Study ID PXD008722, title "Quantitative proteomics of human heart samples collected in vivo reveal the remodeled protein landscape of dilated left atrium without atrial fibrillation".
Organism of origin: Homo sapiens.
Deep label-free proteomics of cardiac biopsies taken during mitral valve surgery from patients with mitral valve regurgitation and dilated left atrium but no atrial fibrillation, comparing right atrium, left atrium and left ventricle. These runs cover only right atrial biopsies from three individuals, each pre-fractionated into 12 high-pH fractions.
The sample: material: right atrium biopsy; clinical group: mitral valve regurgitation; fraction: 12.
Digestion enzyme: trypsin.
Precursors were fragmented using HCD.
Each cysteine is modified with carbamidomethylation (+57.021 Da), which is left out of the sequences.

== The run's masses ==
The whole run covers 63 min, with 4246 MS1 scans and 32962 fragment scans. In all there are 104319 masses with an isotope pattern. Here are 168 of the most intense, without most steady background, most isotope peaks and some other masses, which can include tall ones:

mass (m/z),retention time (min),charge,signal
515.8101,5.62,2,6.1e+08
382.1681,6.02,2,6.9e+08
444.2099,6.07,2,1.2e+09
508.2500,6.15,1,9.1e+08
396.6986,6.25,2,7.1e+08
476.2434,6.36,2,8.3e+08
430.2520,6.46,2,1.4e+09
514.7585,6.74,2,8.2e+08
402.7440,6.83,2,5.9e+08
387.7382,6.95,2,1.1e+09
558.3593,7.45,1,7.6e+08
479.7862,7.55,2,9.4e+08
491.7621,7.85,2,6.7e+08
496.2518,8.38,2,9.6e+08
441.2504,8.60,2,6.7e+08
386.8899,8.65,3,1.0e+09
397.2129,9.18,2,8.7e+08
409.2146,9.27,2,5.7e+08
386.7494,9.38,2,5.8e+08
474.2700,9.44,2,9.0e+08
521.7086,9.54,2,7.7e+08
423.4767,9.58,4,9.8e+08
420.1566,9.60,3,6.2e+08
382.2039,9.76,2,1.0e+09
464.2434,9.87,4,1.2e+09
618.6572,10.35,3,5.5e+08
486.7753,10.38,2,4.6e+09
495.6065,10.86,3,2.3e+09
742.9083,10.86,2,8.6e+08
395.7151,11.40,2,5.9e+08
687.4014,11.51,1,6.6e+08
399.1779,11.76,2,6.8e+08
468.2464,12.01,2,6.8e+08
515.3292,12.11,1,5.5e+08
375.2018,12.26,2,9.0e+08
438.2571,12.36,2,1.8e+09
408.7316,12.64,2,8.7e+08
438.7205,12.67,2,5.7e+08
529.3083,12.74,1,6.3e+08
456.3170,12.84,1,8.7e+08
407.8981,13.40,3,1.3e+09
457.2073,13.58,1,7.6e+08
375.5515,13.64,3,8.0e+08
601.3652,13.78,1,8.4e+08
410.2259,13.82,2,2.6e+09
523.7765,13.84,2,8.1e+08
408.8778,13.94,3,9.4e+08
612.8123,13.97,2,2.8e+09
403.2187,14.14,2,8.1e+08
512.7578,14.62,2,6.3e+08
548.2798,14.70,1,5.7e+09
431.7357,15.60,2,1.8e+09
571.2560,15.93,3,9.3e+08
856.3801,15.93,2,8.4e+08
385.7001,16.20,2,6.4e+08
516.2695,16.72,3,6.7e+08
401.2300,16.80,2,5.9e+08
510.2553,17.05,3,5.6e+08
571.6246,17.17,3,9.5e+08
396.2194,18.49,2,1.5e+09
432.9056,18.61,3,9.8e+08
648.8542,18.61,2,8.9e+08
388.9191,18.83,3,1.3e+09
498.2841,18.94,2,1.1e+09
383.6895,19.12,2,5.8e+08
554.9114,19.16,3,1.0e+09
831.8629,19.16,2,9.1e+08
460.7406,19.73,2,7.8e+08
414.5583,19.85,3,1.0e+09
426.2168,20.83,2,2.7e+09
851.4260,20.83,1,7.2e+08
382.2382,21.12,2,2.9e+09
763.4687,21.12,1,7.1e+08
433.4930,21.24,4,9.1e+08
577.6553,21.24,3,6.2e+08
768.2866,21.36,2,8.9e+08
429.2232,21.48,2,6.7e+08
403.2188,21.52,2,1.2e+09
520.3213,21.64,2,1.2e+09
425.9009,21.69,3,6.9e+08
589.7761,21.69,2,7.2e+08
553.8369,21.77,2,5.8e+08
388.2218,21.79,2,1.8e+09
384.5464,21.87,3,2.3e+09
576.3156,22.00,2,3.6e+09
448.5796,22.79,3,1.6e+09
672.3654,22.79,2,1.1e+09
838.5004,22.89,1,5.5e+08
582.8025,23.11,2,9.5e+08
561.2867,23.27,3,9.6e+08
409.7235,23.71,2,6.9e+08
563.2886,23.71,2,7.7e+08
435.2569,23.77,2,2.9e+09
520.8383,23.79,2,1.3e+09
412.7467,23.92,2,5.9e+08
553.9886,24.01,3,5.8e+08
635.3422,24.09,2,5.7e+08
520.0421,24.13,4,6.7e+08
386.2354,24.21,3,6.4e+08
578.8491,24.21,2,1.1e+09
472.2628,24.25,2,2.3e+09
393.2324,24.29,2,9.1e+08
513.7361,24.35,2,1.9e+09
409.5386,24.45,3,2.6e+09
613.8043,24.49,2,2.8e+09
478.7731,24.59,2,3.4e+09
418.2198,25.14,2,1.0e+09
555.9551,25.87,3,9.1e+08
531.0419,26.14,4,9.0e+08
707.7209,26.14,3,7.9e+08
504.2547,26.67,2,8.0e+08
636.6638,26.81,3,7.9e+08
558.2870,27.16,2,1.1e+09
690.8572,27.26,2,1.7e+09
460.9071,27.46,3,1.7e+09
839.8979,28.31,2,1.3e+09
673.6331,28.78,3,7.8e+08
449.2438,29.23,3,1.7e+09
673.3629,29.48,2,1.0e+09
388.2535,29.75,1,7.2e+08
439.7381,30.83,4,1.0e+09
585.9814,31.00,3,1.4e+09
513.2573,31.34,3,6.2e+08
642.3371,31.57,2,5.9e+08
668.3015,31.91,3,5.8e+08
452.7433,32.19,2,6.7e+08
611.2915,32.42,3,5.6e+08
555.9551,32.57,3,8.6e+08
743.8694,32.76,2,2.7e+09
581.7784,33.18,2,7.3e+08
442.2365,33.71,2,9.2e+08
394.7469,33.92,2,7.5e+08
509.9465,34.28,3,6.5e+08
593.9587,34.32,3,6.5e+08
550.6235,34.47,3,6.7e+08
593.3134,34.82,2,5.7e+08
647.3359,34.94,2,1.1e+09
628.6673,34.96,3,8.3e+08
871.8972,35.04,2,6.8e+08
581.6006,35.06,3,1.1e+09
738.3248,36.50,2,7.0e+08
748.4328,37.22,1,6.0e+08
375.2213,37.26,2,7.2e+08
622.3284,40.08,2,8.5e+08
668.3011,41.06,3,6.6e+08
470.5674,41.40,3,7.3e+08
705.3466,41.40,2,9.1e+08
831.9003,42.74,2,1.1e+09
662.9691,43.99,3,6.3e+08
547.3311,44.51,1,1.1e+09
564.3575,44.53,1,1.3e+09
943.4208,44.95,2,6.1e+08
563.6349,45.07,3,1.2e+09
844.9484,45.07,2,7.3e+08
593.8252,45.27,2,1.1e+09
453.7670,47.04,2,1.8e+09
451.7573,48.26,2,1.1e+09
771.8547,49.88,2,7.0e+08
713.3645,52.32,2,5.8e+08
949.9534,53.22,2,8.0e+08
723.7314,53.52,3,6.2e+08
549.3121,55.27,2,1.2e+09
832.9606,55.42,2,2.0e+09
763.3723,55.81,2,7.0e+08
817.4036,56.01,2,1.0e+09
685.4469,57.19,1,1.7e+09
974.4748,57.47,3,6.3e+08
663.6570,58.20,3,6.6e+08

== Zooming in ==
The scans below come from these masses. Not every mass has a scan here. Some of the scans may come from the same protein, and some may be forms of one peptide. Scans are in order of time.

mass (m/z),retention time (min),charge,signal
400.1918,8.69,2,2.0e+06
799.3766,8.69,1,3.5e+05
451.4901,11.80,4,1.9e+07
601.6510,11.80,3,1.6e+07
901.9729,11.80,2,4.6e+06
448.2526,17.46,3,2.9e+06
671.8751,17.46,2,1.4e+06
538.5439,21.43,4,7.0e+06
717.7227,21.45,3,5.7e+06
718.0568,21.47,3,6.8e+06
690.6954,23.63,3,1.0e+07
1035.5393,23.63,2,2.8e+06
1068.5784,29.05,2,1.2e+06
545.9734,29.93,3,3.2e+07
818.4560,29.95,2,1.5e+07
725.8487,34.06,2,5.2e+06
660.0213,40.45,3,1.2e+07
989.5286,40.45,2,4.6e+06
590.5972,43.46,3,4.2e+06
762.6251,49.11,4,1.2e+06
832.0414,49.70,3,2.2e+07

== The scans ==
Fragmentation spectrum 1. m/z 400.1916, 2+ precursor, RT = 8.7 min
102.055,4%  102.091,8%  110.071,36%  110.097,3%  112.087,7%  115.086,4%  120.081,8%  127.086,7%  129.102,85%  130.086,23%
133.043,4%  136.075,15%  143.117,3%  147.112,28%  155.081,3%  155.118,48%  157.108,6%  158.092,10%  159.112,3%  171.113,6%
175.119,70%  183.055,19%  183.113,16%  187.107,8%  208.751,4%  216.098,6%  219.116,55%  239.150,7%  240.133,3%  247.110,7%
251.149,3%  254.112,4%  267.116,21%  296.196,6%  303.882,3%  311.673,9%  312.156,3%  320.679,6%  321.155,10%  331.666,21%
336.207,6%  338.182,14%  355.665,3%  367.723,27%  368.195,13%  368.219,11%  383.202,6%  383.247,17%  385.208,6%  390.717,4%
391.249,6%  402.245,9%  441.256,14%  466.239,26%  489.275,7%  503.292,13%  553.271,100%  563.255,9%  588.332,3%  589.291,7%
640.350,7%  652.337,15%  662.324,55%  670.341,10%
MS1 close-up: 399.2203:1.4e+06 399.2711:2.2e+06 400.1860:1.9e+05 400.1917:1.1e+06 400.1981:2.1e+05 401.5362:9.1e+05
Possible identities:
#1 M(ox)VSGAYR | 99%
Peak identities:
immonium R-NH3 112.087
immonium Y 136.075
y1-H2O 157.108
y1-NH3 158.092
y1 175.119
b2-CH4SO 183.113
internal SGA 216.098
a2 219.116
b2 247.110
y2-NH3 321.155
y2 338.182
y4 466.239
y5 553.271
y6 652.337

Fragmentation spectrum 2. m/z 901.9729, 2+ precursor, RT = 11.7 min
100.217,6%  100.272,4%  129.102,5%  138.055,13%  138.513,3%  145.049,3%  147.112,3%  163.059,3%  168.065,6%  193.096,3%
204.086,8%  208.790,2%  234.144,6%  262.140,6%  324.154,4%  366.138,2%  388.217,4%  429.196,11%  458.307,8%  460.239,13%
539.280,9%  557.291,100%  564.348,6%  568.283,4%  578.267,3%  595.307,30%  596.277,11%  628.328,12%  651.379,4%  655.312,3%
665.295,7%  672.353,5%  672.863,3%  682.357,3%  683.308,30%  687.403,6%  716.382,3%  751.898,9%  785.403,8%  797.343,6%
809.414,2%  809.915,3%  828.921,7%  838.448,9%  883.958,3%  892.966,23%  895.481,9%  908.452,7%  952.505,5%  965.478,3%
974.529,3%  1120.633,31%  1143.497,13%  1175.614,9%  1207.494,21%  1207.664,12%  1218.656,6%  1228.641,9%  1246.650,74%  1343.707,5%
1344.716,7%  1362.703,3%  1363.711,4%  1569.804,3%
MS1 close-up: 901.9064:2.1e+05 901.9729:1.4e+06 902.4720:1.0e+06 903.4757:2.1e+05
Possible identities:
#1 GKDASHSPKGPLAPPESK | 99%
Peak identities:
y1-H2O 129.102
y1 147.112
y2 234.144
internal PPE 324.154
y4 460.239
y5-H2O 539.280
y5 557.291
internal PKGPLA 564.348
a6 568.283
b6-H2O 578.267
b6 596.277
y6 628.328
a7 655.312
b7-H2O 665.295
b14++ 672.353
y13++ 672.863
b7 683.308
y14++ 716.382
y15++ 751.898
b16++ 785.403
y16++ 809.414
y16++ isotope 809.915
b17++ 828.921
precursor-H2O++ 892.966
y9 895.481
b9 908.452
b10 965.478
y11 1120.633
b12 1175.614
y12 1207.664
a13 1218.656
b13-H2O 1228.641
b13 1246.650
b14 1343.707
y13 1344.716
b16 1569.804

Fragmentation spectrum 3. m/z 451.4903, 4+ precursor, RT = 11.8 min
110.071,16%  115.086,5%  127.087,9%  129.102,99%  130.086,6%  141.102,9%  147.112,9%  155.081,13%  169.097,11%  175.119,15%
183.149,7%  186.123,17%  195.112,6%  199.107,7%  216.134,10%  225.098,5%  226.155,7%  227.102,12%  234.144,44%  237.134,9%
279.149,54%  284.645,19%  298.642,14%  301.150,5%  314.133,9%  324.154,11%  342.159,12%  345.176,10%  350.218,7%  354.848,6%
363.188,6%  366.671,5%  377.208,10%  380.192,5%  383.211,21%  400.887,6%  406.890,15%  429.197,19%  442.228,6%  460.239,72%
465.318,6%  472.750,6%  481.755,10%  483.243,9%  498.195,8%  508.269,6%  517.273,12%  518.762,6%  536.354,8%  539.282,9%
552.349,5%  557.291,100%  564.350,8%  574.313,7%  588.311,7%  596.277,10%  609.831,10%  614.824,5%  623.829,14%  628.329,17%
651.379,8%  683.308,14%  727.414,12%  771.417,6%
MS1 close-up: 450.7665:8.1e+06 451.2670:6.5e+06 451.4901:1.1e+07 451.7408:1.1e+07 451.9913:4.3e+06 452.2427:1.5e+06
The same neutral mass as scan 2, in a different charge state and at about the same time. Shared peaks include that scan's b6, b7, y1, y2, y4, y5 and y6.
Possible identities:
#1 GKDASHSPKGPLAPPESK | 99%
Peak identities:
immonium H 110.071
internal GP-CO 127.087
y1-H2O 129.102
y1-NH3 130.086
y1 147.112
internal GP 155.081
b2-NH3 169.097
b2 186.123
internal PP 195.112
internal PE-CO 199.107
y2-H2O 216.134
internal SH 225.098
internal PK 226.155
internal PE 227.102
y2 234.144
y5++ 279.149
b6++ 298.642
b3 301.150
internal PES 314.133
internal PPE 324.154
b7++ 342.159
y3-H2O 345.176
b11+++ 354.848
y3 363.188
y4-H2O 442.228
y4 460.239
b10++ 483.243
y5-H2O 539.282
y5 557.291
internal PKGPLA 564.350
b12++ 588.311
b6 596.277
b13-H2O++ 614.824
b13++ 623.829
y6 628.329
b7 683.308

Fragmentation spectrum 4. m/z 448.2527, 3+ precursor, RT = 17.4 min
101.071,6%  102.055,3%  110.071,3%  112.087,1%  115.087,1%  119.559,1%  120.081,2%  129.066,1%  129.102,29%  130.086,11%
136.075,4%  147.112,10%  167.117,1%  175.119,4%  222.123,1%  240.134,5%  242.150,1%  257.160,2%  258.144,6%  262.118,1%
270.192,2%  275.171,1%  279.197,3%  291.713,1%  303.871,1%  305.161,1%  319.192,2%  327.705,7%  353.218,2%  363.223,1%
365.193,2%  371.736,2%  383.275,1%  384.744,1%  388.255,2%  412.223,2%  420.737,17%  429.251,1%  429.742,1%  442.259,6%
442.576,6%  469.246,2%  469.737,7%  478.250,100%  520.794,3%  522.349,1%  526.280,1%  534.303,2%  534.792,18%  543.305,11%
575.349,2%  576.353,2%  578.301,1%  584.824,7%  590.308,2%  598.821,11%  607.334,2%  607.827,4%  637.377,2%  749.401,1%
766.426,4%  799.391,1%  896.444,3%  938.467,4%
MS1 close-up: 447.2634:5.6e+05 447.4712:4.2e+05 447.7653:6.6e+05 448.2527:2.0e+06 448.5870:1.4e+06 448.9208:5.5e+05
Possible identities:
#1 RLLRDADDLQK | 99%
Peak identities:
immonium Q 101.071
immonium R-NH3 112.087
y1-H2O 129.102
y1-NH3 130.086
y1 147.112
internal LQ 242.150
y2-H2O 257.160
y2-NH3 258.144
b2 270.192
y2 275.171
b5-NH3++ 319.192
b5++ 327.705
b6++ 363.223
b3 383.275
y3 388.255
b7-NH3++ 412.223
b7++ 420.737
precursor-NH3+++ 442.576
b8-H2O++ 469.246
b8-NH3++ 469.737
b8++ 478.250
b4-NH3 522.349
b9-NH3++ 526.280
b9++ 534.792
y10-H2O++ 584.824
b10-NH3++ 590.308
b10++ 598.821
b5-NH3 637.377
b8-NH3 938.467

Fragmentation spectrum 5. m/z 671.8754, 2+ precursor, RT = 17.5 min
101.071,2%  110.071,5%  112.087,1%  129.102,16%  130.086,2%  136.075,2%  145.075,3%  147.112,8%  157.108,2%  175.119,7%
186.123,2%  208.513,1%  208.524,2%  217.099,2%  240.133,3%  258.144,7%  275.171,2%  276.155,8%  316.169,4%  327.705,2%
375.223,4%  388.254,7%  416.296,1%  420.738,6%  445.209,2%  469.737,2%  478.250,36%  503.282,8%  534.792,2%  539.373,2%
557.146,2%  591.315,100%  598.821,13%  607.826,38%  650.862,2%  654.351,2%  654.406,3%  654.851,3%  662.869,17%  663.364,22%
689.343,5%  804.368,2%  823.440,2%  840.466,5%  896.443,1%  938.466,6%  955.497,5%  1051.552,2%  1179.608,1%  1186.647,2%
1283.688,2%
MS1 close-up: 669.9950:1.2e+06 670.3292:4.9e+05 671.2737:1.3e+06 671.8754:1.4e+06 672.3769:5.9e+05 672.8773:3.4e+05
Same neutral mass as scan 4, in a different charge state and at about the same time. Recurring here: scan 4's b5++, b7++, b8++, b9++, b10++, y1, y2 and y3.
Possible identities:
#1 RLLRDADDLQK | 99%
Peak identities:
immonium Q 101.071
immonium R-NH3 112.087
y1-H2O 129.102
y1-NH3 130.086
y1 147.112
y2-NH3 258.144
y2 275.171
b5++ 327.705
y3 388.254
b7++ 420.738
b8-NH3++ 469.737
b8++ 478.250
y4 503.282
b9++ 534.792
b4 539.373
b10++ 598.821
b5 654.406
precursor-H2O++ 662.869
precursor-NH3++ 663.364
y6 689.343
y7 804.368
b7-NH3 823.440
b7 840.466
b8-NH3 938.466
b8 955.497
b9-NH3 1051.552
b10-NH3 1179.608
y10 1186.647

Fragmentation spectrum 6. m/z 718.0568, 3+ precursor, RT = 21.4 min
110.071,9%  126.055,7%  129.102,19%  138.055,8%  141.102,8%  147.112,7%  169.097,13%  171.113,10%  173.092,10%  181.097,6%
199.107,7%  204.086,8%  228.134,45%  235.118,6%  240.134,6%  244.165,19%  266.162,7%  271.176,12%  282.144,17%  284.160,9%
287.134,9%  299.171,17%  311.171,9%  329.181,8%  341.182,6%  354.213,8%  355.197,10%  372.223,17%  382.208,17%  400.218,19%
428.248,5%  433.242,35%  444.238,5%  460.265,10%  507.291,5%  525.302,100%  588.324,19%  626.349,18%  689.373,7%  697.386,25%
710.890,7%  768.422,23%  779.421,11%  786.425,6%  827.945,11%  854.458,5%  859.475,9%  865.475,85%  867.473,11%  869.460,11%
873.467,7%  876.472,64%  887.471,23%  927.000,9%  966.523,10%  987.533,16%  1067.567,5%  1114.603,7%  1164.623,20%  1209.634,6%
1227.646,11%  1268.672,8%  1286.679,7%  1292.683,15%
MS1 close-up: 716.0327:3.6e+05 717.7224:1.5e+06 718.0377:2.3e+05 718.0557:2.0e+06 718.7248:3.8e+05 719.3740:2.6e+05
Possible identities:
#1 GGLATPPHKGAPTTPAATPPSPK picked at isotope +1 | 99%
Peak identities:
immonium H 110.071
y1-H2O 129.102
internal AP-CO 141.102
y1 147.112
internal AP 169.097
internal GL 171.113
internal AT 173.092
internal TP-H2O 181.097
internal TP 199.107
b3 228.134
internal PH 235.118
internal PAA 240.134
y2 244.165
internal HK 266.162
a4 271.176
internal PPS 282.144
b4 299.171
internal TPAA 341.182
internal KGAP 354.213
a5 372.223
b5-H2O 382.208
b5 400.218
y4 428.248
y9++ 433.242
internal PPHK 460.265
y5-H2O 507.291
y5 525.302
internal PPHKGA 588.324
y6 626.349
y7 697.386
y15++ 710.890
y8 768.422
y16++ 779.421
y17++ 827.945
b9 859.475
y9 865.475
y18-H2O++ 867.473
y18++ 876.472
y19++ 927.000
y10 966.523
b11 987.533
y11 1067.567
y12 1164.623
b14-H2O 1268.672
b14 1286.679
y14 1292.683

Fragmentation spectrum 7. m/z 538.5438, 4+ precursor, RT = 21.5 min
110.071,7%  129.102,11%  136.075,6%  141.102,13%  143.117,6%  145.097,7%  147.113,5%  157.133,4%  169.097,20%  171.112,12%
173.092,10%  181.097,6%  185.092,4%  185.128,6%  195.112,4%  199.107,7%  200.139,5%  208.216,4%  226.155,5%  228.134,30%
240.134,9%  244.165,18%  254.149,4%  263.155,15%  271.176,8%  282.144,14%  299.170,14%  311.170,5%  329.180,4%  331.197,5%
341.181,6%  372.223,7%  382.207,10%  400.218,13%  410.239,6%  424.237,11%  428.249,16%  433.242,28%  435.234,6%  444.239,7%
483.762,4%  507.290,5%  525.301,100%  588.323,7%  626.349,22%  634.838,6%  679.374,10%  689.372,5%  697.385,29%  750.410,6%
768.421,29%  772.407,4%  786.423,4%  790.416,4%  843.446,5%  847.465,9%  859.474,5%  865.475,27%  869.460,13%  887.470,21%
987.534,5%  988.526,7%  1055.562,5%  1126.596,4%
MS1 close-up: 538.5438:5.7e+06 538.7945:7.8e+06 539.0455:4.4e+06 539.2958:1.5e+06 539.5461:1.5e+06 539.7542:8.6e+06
Possible identities:
#1 GGLATPPHKGAPTTPAATPPSPK | 99%
Peak identities:
immonium H 110.071
y1-H2O 129.102
internal AP-CO 141.102
internal GL-CO 143.117
internal AT-CO 145.097
y1 147.113
internal LA-CO 157.133
internal AP 169.097
internal GL 171.112
internal AT 173.092
internal TP-H2O 181.097
internal PS 185.092
internal LA 185.128
internal PP 195.112
internal TP 199.107
a3 200.139
y2-H2O 226.155
b3 228.134
internal PAA 240.134
y2 244.165
y5-H2O++ 254.149
y5++ 263.155
a4 271.176
internal PPS 282.144
b4 299.170
y3 331.197
internal TPAA 341.181
a5 372.223
b5-H2O 382.207
b5 400.218
y4-H2O 410.239
y9-H2O++ 424.237
y4 428.249
y9++ 433.242
y10++ 483.762
y5-H2O 507.290
y5 525.301
internal PPHKGA 588.323
y6 626.349
b14-H2O++ 634.838
y7-H2O 679.374
y7 697.385
y8-H2O 750.410
y8 768.421
y9-H2O 847.465
b9 859.474
y9 865.475
b11 987.534

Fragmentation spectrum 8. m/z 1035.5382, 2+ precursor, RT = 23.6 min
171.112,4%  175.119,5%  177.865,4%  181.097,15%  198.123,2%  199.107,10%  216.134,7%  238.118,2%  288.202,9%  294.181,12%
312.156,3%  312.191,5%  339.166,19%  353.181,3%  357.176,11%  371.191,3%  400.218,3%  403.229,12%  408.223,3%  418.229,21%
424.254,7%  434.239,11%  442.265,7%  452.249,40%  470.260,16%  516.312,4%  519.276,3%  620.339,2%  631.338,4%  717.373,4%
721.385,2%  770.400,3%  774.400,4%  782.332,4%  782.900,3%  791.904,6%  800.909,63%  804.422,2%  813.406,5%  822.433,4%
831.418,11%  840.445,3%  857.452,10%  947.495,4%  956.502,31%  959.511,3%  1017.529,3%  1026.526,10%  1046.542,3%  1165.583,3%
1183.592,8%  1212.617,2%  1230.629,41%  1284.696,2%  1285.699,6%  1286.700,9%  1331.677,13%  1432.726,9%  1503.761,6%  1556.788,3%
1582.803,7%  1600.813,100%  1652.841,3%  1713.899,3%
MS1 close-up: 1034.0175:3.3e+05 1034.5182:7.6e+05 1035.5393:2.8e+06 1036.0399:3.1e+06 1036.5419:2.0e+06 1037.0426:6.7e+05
Possible identities:
#1 GTPTLPATTPSSKGGPTTPSSK | 99%
Peak identities:
internal TP-CO 171.112
internal TP-H2O 181.097
internal TP 199.107
y2-H2O 216.134
b3-H2O 238.118
internal PTL-H2O 294.181
internal PTL 312.191
b4-H2O 339.166
b4 357.176
internal PATT 371.191
y4-H2O 400.218
y4 418.229
a5 442.265
b5-H2O 452.249
b5 470.260
y5 519.276
y7 717.373
b8-H2O 721.385
y8 774.400
y17-H2O++ 791.904
y17++ 800.909
y9-H2O 813.406
b9-H2O 822.433
y9 831.418
b9 840.445
y18++ 857.452
y20-H2O++ 947.495
y20++ 956.502
y10 959.511
precursor-H2O++ 1026.526
y11 1046.542
y13-H2O 1212.617
y13 1230.629
y14 1331.677
y15 1432.726
y16 1503.761
y17-H2O 1582.803
y17 1600.813
b18 1652.841
y18 1713.899

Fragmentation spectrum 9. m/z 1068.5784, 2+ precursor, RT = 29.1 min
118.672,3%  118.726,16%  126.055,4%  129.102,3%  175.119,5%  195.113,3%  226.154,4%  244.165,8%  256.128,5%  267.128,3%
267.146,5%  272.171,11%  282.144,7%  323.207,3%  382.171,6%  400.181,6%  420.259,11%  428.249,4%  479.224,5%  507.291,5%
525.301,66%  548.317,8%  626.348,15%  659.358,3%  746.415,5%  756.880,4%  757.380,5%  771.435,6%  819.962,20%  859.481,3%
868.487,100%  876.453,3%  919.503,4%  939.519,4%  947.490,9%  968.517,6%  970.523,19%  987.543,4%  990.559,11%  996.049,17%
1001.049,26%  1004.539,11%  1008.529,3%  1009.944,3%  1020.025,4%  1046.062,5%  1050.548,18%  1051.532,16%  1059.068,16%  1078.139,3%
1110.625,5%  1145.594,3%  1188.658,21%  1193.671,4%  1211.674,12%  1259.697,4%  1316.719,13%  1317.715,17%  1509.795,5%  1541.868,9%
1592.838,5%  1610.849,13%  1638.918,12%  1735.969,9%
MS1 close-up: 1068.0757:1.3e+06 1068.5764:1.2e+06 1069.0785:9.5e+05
Possible identities:
#1 GSPGTPPPKGAPTPPAVTPPSPK picked at isotope +1 | 99%
Peak identities:
y1-H2O 129.102
internal PP 195.113
y2-H2O 226.154
y2 244.165
internal PGT 256.128
internal PPS 282.144
internal PPK 323.207
b5-H2O 382.171
b5 400.181
internal PPPK 420.259
y4 428.249
b6-H2O 479.224
y5-H2O 507.291
y5 525.301
internal PPPKGA 548.317
y6 626.348
y16++ 771.435
y17++ 819.962
y18-H2O++ 859.481
y18++ 868.487
b10 876.453
b11 947.490
y21-NH3++ 987.543
y10 990.559
y21++ 996.049
precursor-H2O++ 1059.068
b13 1145.594
y12 1188.658
y13 1259.697
y14 1316.719
y14 isotope 1317.715
b17 1509.795
y16 1541.868
b18-H2O 1592.838
b18 1610.849
y17 1638.918
y18 1735.969

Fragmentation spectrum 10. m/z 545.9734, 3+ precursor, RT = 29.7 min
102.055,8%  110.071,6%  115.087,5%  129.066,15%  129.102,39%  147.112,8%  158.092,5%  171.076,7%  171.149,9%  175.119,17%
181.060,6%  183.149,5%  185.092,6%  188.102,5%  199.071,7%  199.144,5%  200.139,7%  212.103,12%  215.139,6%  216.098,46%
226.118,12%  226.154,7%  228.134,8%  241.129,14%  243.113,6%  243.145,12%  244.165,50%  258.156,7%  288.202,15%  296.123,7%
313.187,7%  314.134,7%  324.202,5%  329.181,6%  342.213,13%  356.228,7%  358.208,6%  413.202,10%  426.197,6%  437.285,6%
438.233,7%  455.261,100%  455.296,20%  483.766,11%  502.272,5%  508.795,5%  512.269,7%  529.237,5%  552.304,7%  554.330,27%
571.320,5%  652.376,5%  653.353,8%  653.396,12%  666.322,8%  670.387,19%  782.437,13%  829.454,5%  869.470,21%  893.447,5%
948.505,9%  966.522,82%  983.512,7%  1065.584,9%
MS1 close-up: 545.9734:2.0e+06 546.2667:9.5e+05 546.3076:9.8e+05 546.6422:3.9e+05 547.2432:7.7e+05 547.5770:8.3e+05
Possible identities:
#1 TNLNKVPSEVVPNPK | 99%
Peak identities:
immonium E 102.055
y1-H2O 129.102
y1 147.112
internal VV-CO 171.149
internal PS 185.092
a2 188.102
b2-NH3 199.071
internal VV 199.144
internal PN 212.103
b2 216.098
y2-H2O 226.154
y4++ 228.134
internal NK 243.145
y2 244.165
internal PSE-H2O 296.123
internal PSE 314.134
b3 329.181
internal NKV 342.213
internal LNK 356.228
y3 358.208
internal VPSE 413.202
b4-NH3 426.197
y4-NH3 438.233
y4 455.261
internal LNKV 455.296
y9++ 483.766
internal PSEVV 512.269
y5 554.330
b5 571.320
b6-H2O 652.376
y6 653.396
b6 670.387
y7 782.437
y8 869.470
y9-H2O 948.505
y9 966.522
b9 983.512
y10 1065.584

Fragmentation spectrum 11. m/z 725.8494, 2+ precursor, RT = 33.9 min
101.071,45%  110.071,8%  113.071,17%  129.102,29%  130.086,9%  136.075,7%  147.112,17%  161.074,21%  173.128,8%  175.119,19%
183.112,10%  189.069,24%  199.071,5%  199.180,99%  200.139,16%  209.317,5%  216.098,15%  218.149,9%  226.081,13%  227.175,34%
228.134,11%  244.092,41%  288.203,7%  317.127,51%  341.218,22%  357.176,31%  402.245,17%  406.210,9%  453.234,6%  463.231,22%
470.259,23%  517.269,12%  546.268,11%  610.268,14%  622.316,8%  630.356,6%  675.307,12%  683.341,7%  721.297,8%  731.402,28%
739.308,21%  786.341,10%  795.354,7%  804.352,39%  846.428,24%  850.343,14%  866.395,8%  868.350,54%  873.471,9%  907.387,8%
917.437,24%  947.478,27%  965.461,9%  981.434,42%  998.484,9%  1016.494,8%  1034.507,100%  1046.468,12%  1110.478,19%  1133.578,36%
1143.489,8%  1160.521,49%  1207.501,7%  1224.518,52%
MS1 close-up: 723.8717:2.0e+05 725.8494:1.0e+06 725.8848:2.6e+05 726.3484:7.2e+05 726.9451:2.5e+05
Possible identities:
#1 LINEIEEM(ox)GGMAK | 99%
Peak identities:
y1-H2O 129.102
y1-NH3 130.086
y1 147.112
a2 199.180
y2-H2O 200.139
y2 218.149
b2 227.175
b3 341.218
internal INE 357.176
y4 406.210
b4-NH3 453.234
y5 463.231
b4 470.259
y6-CH4SO 546.268
y6 610.268
y7-CH4SO 675.307
y7-H2O 721.297
y7 739.308
y8-CH4SO 804.352
y8-H2O 850.343
y8 868.350
y9-CH4SO 917.437
y9 981.434
y10 1110.478
y11-CH4SO 1160.521
y11-NH3 1207.501
y11 1224.518
Probable second peptide in the scan: GMQVSTDTLDVQR [z=2] - y1 175.119, b2 189.069, b3 317.127, y3 402.245, y4 517.269, y5 630.356, y6 731.402, y7 846.428, y8 947.478, y9 1034.507, y10 1133.578

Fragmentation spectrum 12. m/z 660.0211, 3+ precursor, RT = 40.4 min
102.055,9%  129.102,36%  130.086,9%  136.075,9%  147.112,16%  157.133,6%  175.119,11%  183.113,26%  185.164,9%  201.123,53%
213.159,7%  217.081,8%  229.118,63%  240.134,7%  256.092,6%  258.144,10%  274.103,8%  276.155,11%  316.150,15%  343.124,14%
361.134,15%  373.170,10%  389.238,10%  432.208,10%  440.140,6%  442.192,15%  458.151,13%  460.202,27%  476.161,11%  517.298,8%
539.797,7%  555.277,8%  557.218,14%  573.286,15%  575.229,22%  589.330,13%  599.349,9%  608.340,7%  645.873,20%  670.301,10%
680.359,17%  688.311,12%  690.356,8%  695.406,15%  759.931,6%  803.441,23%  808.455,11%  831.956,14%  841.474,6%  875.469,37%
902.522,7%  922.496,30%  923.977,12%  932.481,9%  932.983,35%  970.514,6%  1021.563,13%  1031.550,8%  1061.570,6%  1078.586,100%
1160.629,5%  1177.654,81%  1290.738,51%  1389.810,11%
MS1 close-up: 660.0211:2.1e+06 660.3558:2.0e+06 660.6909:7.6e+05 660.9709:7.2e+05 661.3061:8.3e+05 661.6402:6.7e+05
Possible identities:
#1 IDSGSEVIVGVNKYQLEK | 99%
Peak identities:
immonium E 102.055
y1-H2O 129.102
y1-NH3 130.086
immonium Y 136.075
y1 147.112
internal VI-CO 185.164
a2 201.123
internal VI 213.159
internal SE 217.081
b2 229.118
internal GSE-H2O 256.092
y2-H2O 258.144
internal GSE 274.103
y2 276.155
b3 316.150
internal SGSE 361.134
b4 373.170
y3 389.238
a5 432.208
b5-H2O 442.192
b5 460.202
y4 517.298
y9++ 539.797
y10++ 589.330
y11++ 645.873
b7-H2O 670.301
y5 680.359
b7 688.311
y12++ 695.406
y13++ 759.931
y14++ 803.441
y6 808.455
y15++ 831.956
y16++ 875.469
y7 922.496
y17-H2O++ 923.977
y17++ 932.983
y8 1021.563
y9 1078.586
y10-NH3 1160.629
y10 1177.654
y11 1290.738
y12 1389.810

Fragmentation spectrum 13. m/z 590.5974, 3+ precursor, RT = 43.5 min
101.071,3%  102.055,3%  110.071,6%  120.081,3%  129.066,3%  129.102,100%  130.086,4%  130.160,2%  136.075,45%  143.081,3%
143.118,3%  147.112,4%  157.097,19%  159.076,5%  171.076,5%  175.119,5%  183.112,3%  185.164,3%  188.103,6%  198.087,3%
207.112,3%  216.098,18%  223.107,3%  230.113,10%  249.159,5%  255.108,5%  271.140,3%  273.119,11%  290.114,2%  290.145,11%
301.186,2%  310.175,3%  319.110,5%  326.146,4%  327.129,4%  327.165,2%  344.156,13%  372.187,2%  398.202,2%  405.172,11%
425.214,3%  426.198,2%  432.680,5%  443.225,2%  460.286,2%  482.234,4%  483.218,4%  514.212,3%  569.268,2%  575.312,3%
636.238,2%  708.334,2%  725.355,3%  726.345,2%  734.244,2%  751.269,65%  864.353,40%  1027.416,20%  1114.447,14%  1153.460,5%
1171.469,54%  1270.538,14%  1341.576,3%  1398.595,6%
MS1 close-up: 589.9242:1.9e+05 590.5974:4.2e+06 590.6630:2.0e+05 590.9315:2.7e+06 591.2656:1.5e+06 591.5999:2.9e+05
Possible identities: unidentified

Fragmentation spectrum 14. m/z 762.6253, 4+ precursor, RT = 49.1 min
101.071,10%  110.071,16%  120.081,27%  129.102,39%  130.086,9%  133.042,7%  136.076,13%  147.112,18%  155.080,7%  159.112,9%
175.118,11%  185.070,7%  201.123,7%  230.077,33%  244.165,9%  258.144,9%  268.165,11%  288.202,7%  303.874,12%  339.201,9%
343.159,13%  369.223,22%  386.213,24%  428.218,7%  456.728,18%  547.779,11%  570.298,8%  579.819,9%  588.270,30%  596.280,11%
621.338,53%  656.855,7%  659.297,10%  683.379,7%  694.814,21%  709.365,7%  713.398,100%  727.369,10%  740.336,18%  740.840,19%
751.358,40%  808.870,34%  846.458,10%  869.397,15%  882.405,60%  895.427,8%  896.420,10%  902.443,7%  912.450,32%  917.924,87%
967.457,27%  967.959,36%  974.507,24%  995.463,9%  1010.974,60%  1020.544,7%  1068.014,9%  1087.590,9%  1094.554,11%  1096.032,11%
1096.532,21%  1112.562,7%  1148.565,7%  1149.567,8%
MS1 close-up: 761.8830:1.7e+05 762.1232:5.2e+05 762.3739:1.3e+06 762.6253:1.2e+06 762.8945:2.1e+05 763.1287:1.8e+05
Possible identities:
#1 DNIKAGQQGLSVAFDLATHRGYDSDNPR picked at isotope +2 | 99%
Peak identities:
immonium Q 101.071
immonium H 110.071
immonium F 120.081
immonium Y 136.076
y1 175.118
internal LS 201.123
b2 230.077
internal GLS 258.144
b3 343.159
y3 386.213
b8++ 428.218
b9++ 456.728
b11-H2O++ 547.779
y5 588.270
y11++ 659.297
y12++ 694.814
b7-H2O 709.365
b7 727.369
y13++ 751.358
y14++ 808.870
y15++ 882.405
b9-NH3 895.427
b9 912.450
y16++ 917.924
y17++ 967.457
y17++ isotope 967.959
y18++ 1010.974
b11-H2O 1094.554
y20++ 1096.032
y20++ isotope 1096.532
b11 1112.562

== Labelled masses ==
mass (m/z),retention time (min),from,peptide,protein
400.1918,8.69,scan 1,M(ox)VSGAYR,MMUT
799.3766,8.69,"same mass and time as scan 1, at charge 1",M(ox)VSGAYR,MMUT
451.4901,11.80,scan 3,GKDASHSPKGPLAPPESK,NACA
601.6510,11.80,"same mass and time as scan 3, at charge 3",GKDASHSPKGPLAPPESK,NACA
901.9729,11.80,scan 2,GKDASHSPKGPLAPPESK,NACA
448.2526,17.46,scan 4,RLLRDADDLQK,APOE
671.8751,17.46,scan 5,RLLRDADDLQK,APOE
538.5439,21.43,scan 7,GGLATPPHKGAPTTPAATPPSPK,NACA
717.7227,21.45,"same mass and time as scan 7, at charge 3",GGLATPPHKGAPTTPAATPPSPK,NACA
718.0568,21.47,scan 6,GGLATPPHKGAPTTPAATPPSPK picked at isotope +1,NACA
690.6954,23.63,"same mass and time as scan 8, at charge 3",GTPTLPATTPSSKGGPTTPSSK,NACA
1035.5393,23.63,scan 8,GTPTLPATTPSSKGGPTTPSSK,NACA
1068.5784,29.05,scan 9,GSPGTPPPKGAPTPPAVTPPSPK picked at isotope +1,NACA
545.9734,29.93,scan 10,TNLNKVPSEVVPNPK,NACA
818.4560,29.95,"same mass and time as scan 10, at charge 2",TNLNKVPSEVVPNPK,NACA
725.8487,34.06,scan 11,LINEIEEM(ox)GGMAK,MMUT
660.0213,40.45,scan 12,IDSGSEVIVGVNKYQLEK,MMUT
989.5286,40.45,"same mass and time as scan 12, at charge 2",IDSGSEVIVGVNKYQLEK,MMUT
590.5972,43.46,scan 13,no label,-
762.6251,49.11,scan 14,DNIKAGQQGLSVAFDLATHRGYDSDNPR picked at isotope +2,MMUT
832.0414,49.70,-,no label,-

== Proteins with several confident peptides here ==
- Scans 1, 11, 12 and 14: 4 peptides of Methylmalonyl-CoA mutase, mitochondrial (MMUT, P22033). These scans cover residues 125-152, 445-457, 479-496 and 582-588 of its 750 residues.
- Scans 2, 3, 6, 7, 8, 9 and 10: 5 peptides of Nascent polypeptide-associated complex subunit alpha, muscle-specific form (NACA, E9PAV3). These scans cover residues 186-200, 1115-1137, 1322-1366 and 1751-1768 of its 2078 residues.